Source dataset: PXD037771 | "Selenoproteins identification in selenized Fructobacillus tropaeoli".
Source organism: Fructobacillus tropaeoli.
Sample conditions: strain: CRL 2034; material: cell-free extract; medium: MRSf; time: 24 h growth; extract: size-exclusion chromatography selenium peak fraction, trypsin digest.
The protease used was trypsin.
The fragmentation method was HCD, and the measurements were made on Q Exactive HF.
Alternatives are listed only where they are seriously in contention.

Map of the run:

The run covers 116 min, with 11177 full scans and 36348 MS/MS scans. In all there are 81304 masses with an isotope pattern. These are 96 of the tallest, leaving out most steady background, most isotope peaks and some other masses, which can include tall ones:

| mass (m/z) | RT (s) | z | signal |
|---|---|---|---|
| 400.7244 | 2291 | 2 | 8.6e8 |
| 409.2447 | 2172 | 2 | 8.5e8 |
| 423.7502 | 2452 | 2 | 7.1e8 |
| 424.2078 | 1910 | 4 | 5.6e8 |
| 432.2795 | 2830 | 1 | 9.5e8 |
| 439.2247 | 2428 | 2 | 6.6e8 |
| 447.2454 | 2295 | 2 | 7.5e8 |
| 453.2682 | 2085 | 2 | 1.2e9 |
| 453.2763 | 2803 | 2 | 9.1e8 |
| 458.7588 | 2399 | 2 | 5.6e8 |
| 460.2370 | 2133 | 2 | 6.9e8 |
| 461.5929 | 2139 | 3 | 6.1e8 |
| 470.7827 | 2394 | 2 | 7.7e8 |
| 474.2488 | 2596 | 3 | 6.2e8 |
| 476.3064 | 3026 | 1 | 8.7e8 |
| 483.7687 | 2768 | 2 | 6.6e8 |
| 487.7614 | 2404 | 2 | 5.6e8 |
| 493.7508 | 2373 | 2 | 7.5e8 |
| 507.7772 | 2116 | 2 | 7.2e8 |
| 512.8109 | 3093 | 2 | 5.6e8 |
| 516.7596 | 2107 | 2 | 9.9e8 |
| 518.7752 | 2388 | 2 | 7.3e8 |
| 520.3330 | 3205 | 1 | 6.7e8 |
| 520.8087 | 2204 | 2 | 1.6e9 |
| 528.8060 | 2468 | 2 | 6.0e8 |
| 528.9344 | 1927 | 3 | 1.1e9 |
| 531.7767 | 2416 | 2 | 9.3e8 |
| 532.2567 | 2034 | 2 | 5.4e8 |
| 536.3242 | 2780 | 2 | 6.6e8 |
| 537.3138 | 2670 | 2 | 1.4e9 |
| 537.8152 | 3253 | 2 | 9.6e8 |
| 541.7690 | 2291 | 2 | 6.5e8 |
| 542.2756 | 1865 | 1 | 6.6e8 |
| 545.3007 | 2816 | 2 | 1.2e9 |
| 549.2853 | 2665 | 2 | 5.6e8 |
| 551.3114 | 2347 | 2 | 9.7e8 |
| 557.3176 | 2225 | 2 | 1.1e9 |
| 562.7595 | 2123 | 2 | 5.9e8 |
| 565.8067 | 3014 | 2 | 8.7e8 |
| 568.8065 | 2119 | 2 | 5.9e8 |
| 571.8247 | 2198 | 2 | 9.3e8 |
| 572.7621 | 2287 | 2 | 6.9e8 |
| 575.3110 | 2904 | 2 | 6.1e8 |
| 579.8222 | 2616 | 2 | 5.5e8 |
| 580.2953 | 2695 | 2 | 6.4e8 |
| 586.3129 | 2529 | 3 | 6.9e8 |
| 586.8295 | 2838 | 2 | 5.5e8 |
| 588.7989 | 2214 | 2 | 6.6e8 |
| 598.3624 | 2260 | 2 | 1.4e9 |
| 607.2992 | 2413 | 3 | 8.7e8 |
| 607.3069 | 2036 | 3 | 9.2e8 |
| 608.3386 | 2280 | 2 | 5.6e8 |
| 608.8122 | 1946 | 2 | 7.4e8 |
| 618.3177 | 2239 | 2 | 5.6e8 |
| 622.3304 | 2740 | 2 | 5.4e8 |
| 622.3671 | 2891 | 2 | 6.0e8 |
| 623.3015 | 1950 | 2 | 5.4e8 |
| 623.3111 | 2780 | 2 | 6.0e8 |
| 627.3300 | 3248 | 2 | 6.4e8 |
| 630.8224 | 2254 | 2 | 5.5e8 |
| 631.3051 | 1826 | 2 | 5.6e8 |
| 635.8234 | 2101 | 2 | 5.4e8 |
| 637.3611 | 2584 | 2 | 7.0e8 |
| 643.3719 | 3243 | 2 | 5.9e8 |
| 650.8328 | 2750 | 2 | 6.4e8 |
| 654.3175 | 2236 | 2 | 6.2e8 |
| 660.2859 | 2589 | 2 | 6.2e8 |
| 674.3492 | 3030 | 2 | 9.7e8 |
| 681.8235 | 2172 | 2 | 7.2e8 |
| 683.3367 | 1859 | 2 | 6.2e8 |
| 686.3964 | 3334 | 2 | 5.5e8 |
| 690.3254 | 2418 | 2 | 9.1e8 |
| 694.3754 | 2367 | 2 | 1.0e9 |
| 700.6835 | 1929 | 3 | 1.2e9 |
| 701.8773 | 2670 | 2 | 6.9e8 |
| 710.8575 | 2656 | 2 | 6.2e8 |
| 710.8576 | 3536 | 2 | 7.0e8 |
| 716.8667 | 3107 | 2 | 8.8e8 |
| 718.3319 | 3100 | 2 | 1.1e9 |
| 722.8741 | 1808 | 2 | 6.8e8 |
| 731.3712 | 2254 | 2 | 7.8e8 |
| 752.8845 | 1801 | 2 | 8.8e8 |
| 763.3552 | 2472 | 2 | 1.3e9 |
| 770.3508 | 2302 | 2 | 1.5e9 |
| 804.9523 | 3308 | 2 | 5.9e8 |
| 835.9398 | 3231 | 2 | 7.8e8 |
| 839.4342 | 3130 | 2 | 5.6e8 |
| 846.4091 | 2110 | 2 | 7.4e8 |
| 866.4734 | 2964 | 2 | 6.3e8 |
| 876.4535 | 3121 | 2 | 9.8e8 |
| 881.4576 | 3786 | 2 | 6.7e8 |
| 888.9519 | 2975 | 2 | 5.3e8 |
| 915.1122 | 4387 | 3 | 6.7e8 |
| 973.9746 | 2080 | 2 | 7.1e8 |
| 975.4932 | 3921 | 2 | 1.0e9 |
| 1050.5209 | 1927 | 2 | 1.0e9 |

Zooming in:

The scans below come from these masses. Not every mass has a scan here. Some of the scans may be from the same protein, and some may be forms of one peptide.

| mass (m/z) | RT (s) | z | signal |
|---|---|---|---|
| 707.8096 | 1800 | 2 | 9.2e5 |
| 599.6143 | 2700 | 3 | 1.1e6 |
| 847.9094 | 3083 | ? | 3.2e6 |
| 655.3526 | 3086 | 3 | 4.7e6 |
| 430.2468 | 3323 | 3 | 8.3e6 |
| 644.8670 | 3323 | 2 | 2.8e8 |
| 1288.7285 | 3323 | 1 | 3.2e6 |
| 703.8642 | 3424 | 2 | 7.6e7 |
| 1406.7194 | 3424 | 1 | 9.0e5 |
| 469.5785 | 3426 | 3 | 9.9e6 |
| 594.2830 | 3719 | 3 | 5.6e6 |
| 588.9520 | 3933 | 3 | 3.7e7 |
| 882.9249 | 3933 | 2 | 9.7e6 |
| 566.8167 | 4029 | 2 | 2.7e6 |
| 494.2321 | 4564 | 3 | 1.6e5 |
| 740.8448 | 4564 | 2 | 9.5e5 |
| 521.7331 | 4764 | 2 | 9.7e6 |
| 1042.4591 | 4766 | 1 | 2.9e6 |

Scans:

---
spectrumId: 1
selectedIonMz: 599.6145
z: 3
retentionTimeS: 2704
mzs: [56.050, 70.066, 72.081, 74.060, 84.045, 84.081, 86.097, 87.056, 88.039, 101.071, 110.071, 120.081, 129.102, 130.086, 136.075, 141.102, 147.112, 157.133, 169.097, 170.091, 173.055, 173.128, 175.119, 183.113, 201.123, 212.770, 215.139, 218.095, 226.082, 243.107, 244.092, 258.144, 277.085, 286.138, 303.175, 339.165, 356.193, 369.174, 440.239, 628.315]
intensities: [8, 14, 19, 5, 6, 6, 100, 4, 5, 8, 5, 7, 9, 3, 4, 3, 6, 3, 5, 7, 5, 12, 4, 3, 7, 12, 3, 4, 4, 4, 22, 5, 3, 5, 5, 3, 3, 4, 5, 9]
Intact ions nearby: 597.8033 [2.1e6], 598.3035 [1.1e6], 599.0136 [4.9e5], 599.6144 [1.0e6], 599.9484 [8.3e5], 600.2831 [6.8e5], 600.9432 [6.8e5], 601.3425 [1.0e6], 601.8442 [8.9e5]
Peak labels: 175.12 y1 | 303.18 y3 | 440.24 y4 | 628.32 y6 | 173.06 b2 | 286.14 b3 | 369.17 b4-H2O | 88.04 a1 | 258.14 a3 | 173.13 internal TV-CO | 183.11 internal TV-H2O | 201.12 internal TV | 215.14 internal LT | 277.09 internal M(ox)E | 72.08 immonium V | 74.06 immonium T | 84.05 immonium E-H2O | 86.10 immonium L/I | 110.07 immonium H | 120.08 immonium F
Proposed peptide: DGLTVM(ox)EM(ox)FISTHGAR
Reliability: 0.90
Next best: n/a
Source protein: DNA-directed RNA polymerase subunit beta' (rpoC, A0A3F3H2A3)

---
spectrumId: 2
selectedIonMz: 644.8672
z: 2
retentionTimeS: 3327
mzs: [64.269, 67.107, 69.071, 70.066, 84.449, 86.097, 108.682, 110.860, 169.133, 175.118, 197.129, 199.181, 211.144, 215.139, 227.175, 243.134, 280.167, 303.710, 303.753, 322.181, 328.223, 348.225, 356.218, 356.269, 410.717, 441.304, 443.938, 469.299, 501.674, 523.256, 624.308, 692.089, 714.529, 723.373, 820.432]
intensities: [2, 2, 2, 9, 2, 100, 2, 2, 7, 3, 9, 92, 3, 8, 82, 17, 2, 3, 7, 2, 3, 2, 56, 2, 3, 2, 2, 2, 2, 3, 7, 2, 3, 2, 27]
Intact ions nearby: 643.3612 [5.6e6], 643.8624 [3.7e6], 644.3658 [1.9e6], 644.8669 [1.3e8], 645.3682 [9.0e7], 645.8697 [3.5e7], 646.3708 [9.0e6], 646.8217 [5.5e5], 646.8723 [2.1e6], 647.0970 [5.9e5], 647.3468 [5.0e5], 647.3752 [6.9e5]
Peak labels: 175.12 y1 | 523.26 y4 | 624.31 y5 | 723.37 y6 | 820.43 y7 | 410.72 y7^2 | 227.18 b2 | 356.22 b3 | 469.30 b4 | 199.18 a2 | 328.22 a3 | 441.30 a4 | 169.13 internal PV-CO | 197.13 internal PV | 211.14 internal LP | 215.14 internal IE-CO | 243.13 internal IE | 70.07 immonium P | 86.10 immonium L/I
Proposed peptide: IIELPVTSNFR
Reliability: 0.99
Next best: n/a
Source protein: DNA-directed RNA polymerase subunit beta' (rpoC, A0A3F3H2A3)

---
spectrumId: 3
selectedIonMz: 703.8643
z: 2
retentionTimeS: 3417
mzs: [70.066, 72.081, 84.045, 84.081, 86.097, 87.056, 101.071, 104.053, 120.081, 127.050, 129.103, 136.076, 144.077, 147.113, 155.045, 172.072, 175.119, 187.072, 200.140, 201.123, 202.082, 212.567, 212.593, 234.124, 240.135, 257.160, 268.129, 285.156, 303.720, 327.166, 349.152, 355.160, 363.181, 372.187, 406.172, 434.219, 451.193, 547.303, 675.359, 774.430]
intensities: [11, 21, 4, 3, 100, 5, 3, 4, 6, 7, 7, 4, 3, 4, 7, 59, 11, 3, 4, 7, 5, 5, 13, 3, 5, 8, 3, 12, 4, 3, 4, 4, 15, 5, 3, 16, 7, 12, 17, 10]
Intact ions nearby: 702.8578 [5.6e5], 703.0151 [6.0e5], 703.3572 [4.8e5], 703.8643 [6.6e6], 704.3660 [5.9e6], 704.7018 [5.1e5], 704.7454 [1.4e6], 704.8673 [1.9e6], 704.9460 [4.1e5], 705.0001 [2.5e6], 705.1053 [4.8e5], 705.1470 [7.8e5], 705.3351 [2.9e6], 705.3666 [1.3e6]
Peak labels: 175.12 y1 | 363.18 y3 | 434.22 y4 | 547.30 y5 | 675.36 y6 | 774.43 y7 | 172.07 b2 | 285.16 b3 | 372.19 b4 | 155.05 b2-NH3 | 268.13 b3-NH3 | 355.16 b4-NH3 | 144.08 a2 | 257.16 a3 | 201.12 internal IS | 202.08 internal SN | 349.15 internal SNF | 72.08 immonium V | 84.05 immonium Q-NH3 | 86.10 immonium L/I | 87.06 immonium N | 101.07 immonium Q | 104.05 immonium M | 120.08 immonium F
Proposed peptide: GNISNFVQLAGMR
Reliability: 0.99
Next best: n/a
Source protein: DNA-directed RNA polymerase subunit beta' (rpoC, A0A3F3H2A3)

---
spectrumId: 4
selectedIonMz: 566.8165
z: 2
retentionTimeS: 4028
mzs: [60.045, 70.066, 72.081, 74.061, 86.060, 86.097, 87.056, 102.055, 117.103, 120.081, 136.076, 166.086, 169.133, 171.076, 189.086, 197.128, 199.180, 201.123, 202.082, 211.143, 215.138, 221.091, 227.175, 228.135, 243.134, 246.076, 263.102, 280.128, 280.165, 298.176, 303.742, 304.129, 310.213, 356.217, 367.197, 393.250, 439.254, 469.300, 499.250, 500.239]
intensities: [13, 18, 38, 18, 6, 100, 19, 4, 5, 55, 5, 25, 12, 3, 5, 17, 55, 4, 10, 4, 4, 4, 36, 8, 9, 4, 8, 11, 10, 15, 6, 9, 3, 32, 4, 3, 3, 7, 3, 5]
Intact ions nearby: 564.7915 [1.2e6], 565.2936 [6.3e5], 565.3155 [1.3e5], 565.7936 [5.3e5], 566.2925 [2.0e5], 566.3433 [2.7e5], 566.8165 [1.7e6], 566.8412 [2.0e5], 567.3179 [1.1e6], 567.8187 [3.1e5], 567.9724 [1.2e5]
Compared with scan 2, this peptide measures about 156.10 Da lighter. Recurring here: scan 2's b2, b3 and b4.
Peak labels: 166.09 y1 | 280.13 y2 | 227.18 b2 | 356.22 b3 | 469.30 b4 | 263.10 y2-NH3 | 199.18 a2 | 169.13 internal PV-CO | 171.08 internal TS-H2O | 189.09 internal TS | 197.13 internal PV | 201.12 internal VT | 202.08 internal SN | 211.14 internal LP | 215.14 internal IE-CO | 243.13 internal IE | 280.17 internal PVT-H2O | 298.18 internal PVT | 310.21 internal LPV | 439.25 internal ELPV | 499.25 internal PVTSN | 60.05 immonium S | 70.07 immonium P | 72.08 immonium V | 74.06 immonium T | 86.10 immonium L/I | 87.06 immonium N | 102.06 immonium E | 120.08 immonium F
Proposed peptide: IIELPVTSNF
Reliability: 0.98
Next best: n/a
Source protein: DNA-directed RNA polymerase subunit beta' (rpoC, A0A3F3H2A3)

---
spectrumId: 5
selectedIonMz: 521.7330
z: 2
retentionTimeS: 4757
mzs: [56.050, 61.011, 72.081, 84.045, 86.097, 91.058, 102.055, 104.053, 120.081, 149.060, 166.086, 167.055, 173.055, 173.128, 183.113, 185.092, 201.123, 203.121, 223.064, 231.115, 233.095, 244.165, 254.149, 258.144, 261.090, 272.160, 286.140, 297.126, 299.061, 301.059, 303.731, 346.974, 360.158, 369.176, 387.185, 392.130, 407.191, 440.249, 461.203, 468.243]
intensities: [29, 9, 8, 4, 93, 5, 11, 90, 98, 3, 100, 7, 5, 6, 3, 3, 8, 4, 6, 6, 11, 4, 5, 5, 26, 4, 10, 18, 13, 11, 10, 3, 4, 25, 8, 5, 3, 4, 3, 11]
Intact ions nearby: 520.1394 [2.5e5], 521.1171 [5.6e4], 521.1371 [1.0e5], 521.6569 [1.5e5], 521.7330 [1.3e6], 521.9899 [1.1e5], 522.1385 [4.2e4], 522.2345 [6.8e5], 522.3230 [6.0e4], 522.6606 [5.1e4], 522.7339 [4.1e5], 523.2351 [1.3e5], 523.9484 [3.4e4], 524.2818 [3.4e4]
Peak labels: 166.09 y1 | 297.13 y2 | 173.06 b2 | 286.14 b3 | 387.19 b4 | 369.18 b4-H2O | 468.24 b5-H2O | 258.14 a3 | 173.13 internal TV-CO | 183.11 internal TV-H2O | 201.12 internal TV | 203.12 internal VM-CO | 231.12 internal VM | 233.10 internal ME-CO | 254.15 internal GLT-H2O | 261.09 internal ME | 272.16 internal GLT | 360.16 internal VME | 392.13 internal MEM | 461.20 internal TVME | 72.08 immonium V | 84.05 immonium E-H2O | 86.10 immonium L/I | 102.06 immonium E | 104.05 immonium M | 120.08 immonium F
Proposed peptide: DGLTVMEMF
Reliability: 0.98
Next best: n/a
Source protein: DNA-directed RNA polymerase subunit beta' (rpoC, A0A3F3H2A3)

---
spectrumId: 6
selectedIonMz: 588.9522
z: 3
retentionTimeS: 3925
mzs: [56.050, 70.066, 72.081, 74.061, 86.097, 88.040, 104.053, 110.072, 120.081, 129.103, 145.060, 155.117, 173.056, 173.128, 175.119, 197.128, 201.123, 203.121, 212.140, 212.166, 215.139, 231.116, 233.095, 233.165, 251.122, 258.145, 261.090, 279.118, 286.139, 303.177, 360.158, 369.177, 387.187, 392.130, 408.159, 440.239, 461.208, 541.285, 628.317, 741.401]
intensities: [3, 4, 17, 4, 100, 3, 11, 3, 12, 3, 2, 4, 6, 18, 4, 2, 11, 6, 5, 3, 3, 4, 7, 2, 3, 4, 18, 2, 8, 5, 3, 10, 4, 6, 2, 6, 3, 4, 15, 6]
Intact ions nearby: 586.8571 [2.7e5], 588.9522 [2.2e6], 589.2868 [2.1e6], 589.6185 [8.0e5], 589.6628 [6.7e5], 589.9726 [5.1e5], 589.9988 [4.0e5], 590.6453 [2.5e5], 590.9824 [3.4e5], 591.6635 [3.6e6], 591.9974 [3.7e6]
Relative to scan 1, the neutral mass is about 31.99 Da lighter. Shared peaks include that scan's b2, b3, y1, y3, y4 and y6.
Peak labels: 175.12 y1 | 303.18 y3 | 440.24 y4 | 541.29 y5 | 628.32 y6 | 741.40 y7 | 173.06 b2 | 286.14 b3 | 387.19 b4 | 369.18 b4-H2O | 88.04 a1 | 145.06 a2 | 258.15 a3 | 173.13 internal TV-CO | 197.13 internal LT-H2O | 201.12 internal TV | 203.12 internal VM-CO | 215.14 internal LT | 231.12 internal VM | 233.10 internal ME-CO | 251.12 internal MF-CO | 261.09 internal ME | 279.12 internal MF | 360.16 internal VME | 392.13 internal MEM | 408.16 internal EMF | 461.21 internal TVME | 72.08 immonium V | 74.06 immonium T | 86.10 immonium L/I | 104.05 immonium M | 110.07 immonium H | 120.08 immonium F
Proposed peptide: DGLTVMEMFISTHGAR
Reliability: 0.99
Next best: n/a
Source protein: DNA-directed RNA polymerase subunit beta' (rpoC, A0A3F3H2A3)

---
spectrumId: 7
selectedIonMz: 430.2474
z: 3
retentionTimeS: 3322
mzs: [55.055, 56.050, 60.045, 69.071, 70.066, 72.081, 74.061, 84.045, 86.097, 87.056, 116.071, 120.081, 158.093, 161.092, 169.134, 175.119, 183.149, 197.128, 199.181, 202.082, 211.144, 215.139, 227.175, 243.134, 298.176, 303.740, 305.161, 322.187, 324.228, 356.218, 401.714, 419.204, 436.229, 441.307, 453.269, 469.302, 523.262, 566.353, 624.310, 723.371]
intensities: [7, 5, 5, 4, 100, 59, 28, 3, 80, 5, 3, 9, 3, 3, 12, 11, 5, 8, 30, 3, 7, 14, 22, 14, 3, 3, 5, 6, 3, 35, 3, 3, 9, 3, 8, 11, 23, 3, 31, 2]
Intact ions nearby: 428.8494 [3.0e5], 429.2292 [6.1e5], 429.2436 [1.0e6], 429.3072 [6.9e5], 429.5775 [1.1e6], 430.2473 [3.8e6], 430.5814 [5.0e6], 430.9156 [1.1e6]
Same neutral mass as scan 2, at another charge and at about the same time. The peaks in common include that scan's b2, b3, b4, y1, y4, y5 and y6.
Peak labels: 175.12 y1 | 322.19 y2 | 436.23 y3 | 523.26 y4 | 624.31 y5 | 723.37 y6 | 227.18 b2 | 356.22 b3 | 469.30 b4 | 566.35 b5 | 158.09 y1-NH3 | 305.16 y2-NH3 | 419.20 y3-NH3 | 401.71 y7-H2O^2 | 199.18 a2 | 441.31 a4 | 169.13 internal PV-CO | 183.15 internal LP-CO | 197.13 internal PV | 202.08 internal SN | 211.14 internal LP | 215.14 internal IE-CO | 243.13 internal IE | 298.18 internal PVT | 453.27 internal IELP | 60.05 immonium S | 70.07 immonium P | 72.08 immonium V | 74.06 immonium T | 84.05 immonium E-H2O | 86.10 immonium L/I | 87.06 immonium N | 120.08 immonium F
Proposed peptide: IIELPVTSNFR
Reliability: 0.99
Next best: n/a
Source protein: DNA-directed RNA polymerase subunit beta' (rpoC, A0A3F3H2A3)

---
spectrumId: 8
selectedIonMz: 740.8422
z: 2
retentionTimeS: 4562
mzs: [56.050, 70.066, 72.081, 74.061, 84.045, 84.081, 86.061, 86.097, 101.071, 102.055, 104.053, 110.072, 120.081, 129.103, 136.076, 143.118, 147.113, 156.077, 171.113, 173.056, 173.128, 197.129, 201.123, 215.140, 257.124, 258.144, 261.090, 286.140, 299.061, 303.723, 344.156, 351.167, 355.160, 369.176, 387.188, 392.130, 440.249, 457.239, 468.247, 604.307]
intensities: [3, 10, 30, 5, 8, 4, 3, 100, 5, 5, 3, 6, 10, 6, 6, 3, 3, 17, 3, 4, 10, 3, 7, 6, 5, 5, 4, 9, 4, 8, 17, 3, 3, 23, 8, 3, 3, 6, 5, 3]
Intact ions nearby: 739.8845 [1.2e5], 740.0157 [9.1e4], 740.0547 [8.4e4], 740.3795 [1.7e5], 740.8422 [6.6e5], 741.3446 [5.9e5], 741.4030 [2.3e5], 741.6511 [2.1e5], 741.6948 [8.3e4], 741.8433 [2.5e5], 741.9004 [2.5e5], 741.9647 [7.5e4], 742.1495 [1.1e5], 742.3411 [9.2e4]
Compared with scan 6, this peptide measures about 284.16 Da lighter. Shared peaks include scan 6's b2, b3 and b4. Moved by the same mass: that scan's y4 to 156.08 (y1 here), y5 to 257.12 (y2 here), y6 to 344.16 (y3 here), y7 to 457.24 (y4 here).
Peak labels: 156.08 y1 | 257.12 y2 | 344.16 y3 | 457.24 y4 | 604.31 y5 | 173.06 b2 | 286.14 b3 | 387.19 b4 | 369.18 b4-H2O | 468.25 b5-H2O | 258.14 a3 | 143.12 internal GL-CO | 171.11 internal GL | 173.13 internal TV-CO | 197.13 internal LT-H2O | 201.12 internal TV | 215.14 internal LT | 261.09 internal ME | 392.13 internal MEM | 72.08 immonium V | 74.06 immonium T | 84.05 immonium E-H2O | 86.10 immonium L/I | 102.06 immonium E | 104.05 immonium M | 110.07 immonium H | 120.08 immonium F
Proposed peptide: DGLTVMEMFISTH
Reliability: 0.99
Next best: n/a
Source protein: DNA-directed RNA polymerase subunit beta' (rpoC, A0A3F3H2A3)

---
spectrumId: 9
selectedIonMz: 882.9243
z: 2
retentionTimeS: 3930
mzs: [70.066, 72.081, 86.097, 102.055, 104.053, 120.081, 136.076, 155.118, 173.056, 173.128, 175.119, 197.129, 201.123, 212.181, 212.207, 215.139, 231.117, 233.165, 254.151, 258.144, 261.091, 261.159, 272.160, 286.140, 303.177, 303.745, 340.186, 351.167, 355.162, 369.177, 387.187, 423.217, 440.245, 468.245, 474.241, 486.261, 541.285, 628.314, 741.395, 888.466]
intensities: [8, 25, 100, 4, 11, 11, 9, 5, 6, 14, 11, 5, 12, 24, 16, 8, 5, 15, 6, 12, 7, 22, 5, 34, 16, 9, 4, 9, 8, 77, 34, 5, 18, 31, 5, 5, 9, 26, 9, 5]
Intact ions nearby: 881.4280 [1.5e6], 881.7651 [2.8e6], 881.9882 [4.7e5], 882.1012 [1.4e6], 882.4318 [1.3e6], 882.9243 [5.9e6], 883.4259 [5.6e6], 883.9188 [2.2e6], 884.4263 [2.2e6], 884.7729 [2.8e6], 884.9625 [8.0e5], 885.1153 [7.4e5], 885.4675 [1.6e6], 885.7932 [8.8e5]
Same neutral mass as scan 6, in a different charge state and at about the same time. Recurring here: scan 6's b3, b4, y1, y3, y4, y5, y6 and y7.
Peak labels: 175.12 y1 | 303.18 y3 | 440.25 y4 | 541.29 y5 | 628.31 y6 | 741.40 y7 | 888.47 y8 | 173.06 b2 | 286.14 b3 | 387.19 b4 | 486.26 b5 | 423.22 y4-NH3 | 369.18 b4-H2O | 468.25 b5-H2O | 258.14 a3 | 173.13 internal TV-CO | 197.13 internal LT-H2O | 201.12 internal TV | 215.14 internal LT | 231.12 internal VM | 233.17 internal FI-CO | 254.15 internal GLT-H2O | 261.09 internal ME | 261.16 internal FI | 272.16 internal GLT | 72.08 immonium V | 86.10 immonium L/I | 102.06 immonium E | 104.05 immonium M | 120.08 immonium F
Proposed peptide: DGLTVMEMFISTHGAR
Reliability: 0.99
Next best: n/a
Source protein: DNA-directed RNA polymerase subunit beta' (rpoC, A0A3F3H2A3)

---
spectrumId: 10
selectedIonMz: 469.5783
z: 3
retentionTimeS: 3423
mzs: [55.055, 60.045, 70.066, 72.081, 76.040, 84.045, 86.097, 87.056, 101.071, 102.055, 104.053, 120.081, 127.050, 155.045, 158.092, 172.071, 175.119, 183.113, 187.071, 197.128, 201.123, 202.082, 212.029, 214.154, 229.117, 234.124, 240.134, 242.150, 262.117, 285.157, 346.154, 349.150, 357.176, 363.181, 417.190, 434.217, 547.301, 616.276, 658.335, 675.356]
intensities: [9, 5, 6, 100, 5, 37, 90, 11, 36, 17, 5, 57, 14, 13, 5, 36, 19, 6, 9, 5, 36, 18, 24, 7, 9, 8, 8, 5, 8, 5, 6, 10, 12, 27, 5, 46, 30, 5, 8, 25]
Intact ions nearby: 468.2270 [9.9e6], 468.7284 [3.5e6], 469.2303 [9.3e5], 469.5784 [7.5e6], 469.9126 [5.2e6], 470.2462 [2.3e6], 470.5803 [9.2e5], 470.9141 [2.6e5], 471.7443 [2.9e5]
Same neutral mass as scan 3, in a different charge state and at about the same time. Shared peaks include scan 3's b2, b3, y1, y3, y4, y5 and y6.
Peak labels: 175.12 y1 | 363.18 y3 | 434.22 y4 | 547.30 y5 | 675.36 y6 | 172.07 b2 | 285.16 b3 | 158.09 y1-NH3 | 346.15 y3-NH3 | 417.19 y4-NH3 | 658.34 y6-NH3 | 155.05 b2-NH3 | 616.28 b6-NH3 | 183.11 internal IS-H2O | 201.12 internal IS | 202.08 internal SN | 214.15 internal QL-CO | 234.12 internal NF-CO | 242.15 internal QL | 262.12 internal NF | 349.15 internal SNF | 60.05 immonium S | 72.08 immonium V | 84.05 immonium Q-NH3 | 86.10 immonium L/I | 87.06 immonium N | 101.07 immonium Q | 104.05 immonium M | 120.08 immonium F
Proposed peptide: GNISNFVQLAGMR
Reliability: 0.99
Next best: n/a
Source protein: DNA-directed RNA polymerase subunit beta' (rpoC, A0A3F3H2A3)

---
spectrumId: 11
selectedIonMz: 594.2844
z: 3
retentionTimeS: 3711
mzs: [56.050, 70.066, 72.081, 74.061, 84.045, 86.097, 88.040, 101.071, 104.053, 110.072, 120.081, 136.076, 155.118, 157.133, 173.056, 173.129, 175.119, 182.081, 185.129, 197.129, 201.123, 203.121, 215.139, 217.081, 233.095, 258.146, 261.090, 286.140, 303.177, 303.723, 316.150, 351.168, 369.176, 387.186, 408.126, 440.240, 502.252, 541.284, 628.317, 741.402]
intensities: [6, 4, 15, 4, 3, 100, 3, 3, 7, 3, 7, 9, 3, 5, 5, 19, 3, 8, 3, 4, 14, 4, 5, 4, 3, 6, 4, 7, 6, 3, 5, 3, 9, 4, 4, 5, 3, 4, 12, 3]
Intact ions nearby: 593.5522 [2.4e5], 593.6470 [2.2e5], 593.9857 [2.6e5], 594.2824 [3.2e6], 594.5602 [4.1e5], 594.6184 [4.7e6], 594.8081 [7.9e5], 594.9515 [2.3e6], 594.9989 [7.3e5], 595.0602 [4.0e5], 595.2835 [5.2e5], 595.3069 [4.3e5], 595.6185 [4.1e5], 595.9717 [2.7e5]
Compared with scan 1, the neutral mass is about 15.99 Da lighter. Recurring here: that scan's b2, b3, y1, y3, y4 and y6.
Peak labels: 175.12 y1 | 303.18 y3 | 440.24 y4 | 541.28 y5 | 628.32 y6 | 741.40 y7 | 173.06 b2 | 286.14 b3 | 387.19 b4 | 369.18 b4-H2O | 88.04 a1 | 258.15 a3 | 173.13 internal TV-CO | 197.13 internal LT-H2O | 201.12 internal TV | 215.14 internal LT | 233.10 internal ME-CO | 261.09 internal ME | 408.13 internal MEM(ox) | 72.08 immonium V | 74.06 immonium T | 84.05 immonium E-H2O | 86.10 immonium L/I | 104.05 immonium M | 110.07 immonium H | 120.08 immonium F
Proposed peptide: DGLTVMEM(ox)FISTHGAR
Reliability: 0.55
Next best: DGLTVM(ox)EMFISTHGAR 0.45
The peaks do not settle the modification site.
Source protein: DNA-directed RNA polymerase subunit beta' (rpoC, A0A3F3H2A3)

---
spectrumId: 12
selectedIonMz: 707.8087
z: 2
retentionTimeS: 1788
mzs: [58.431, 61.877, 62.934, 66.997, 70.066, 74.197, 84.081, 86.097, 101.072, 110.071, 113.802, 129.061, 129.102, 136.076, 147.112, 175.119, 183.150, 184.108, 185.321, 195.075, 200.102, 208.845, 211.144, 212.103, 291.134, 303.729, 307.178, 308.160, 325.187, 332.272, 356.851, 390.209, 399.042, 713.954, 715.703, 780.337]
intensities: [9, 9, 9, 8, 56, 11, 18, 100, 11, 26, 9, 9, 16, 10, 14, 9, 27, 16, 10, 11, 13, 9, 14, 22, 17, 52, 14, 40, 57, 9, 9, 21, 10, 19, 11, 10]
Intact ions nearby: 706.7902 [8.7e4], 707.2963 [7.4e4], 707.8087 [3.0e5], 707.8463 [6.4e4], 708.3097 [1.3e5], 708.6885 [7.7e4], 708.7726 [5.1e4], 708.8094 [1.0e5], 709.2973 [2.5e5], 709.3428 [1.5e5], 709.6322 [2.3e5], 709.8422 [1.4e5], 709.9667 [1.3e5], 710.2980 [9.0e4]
Peak labels: 175.12 y1 | 390.21 y4 | 780.34 y7 | 212.10 b2 | 325.19 b3 | 195.08 b2-NH3 | 307.18 b3-H2O | 308.16 b3-NH3 | 184.11 a2 | 183.15 internal PI-CO | 211.14 internal PI | 70.07 immonium P | 86.10 immonium L/I | 101.07 immonium Q | 136.08 immonium Y
Proposed peptide: NPIYM(ox)M(ox)QDSGAR
Reliability: 0.90
Next best: n/a
Source protein: DNA-directed RNA polymerase subunit beta' (rpoC, A0A3F3H2A3)

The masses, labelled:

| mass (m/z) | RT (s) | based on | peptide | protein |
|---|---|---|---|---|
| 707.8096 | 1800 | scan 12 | NPIYM(ox)M(ox)QDSGAR | rpoC |
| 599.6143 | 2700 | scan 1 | DGLTVM(ox)EM(ox)FISTHGAR | rpoC |
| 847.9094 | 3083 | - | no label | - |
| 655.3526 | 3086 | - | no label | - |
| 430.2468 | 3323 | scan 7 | IIELPVTSNFR | rpoC |
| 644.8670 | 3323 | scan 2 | IIELPVTSNFR | rpoC |
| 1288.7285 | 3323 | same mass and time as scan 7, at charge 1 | IIELPVTSNFR | rpoC |
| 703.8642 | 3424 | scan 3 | GNISNFVQLAGMR | rpoC |
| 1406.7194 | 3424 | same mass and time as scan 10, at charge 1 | GNISNFVQLAGMR | rpoC |
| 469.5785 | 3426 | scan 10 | GNISNFVQLAGMR | rpoC |
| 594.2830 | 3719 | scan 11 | DGLTVMEM(ox)FISTHGAR (site uncertain) | rpoC |
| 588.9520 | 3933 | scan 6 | DGLTVMEMFISTHGAR | rpoC |
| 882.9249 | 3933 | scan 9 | DGLTVMEMFISTHGAR | rpoC |
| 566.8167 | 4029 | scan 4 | IIELPVTSNF | rpoC |
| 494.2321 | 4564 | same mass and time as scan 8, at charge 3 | DGLTVMEMFISTH | rpoC |
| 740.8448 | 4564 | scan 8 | DGLTVMEMFISTH | rpoC |
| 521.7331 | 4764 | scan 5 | DGLTVMEMF | rpoC |
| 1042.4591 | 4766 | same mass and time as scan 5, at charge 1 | DGLTVMEMF | rpoC |

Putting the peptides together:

- Scans 1, 2, 3, 4, 5, 6, 7, 8, 9, 10, 11 and 12: 7 peptides of DNA-directed RNA polymerase subunit beta' (rpoC, A0A3F3H2A3). These scans cover residues 725-749 and 759-785 of its 1217 residues.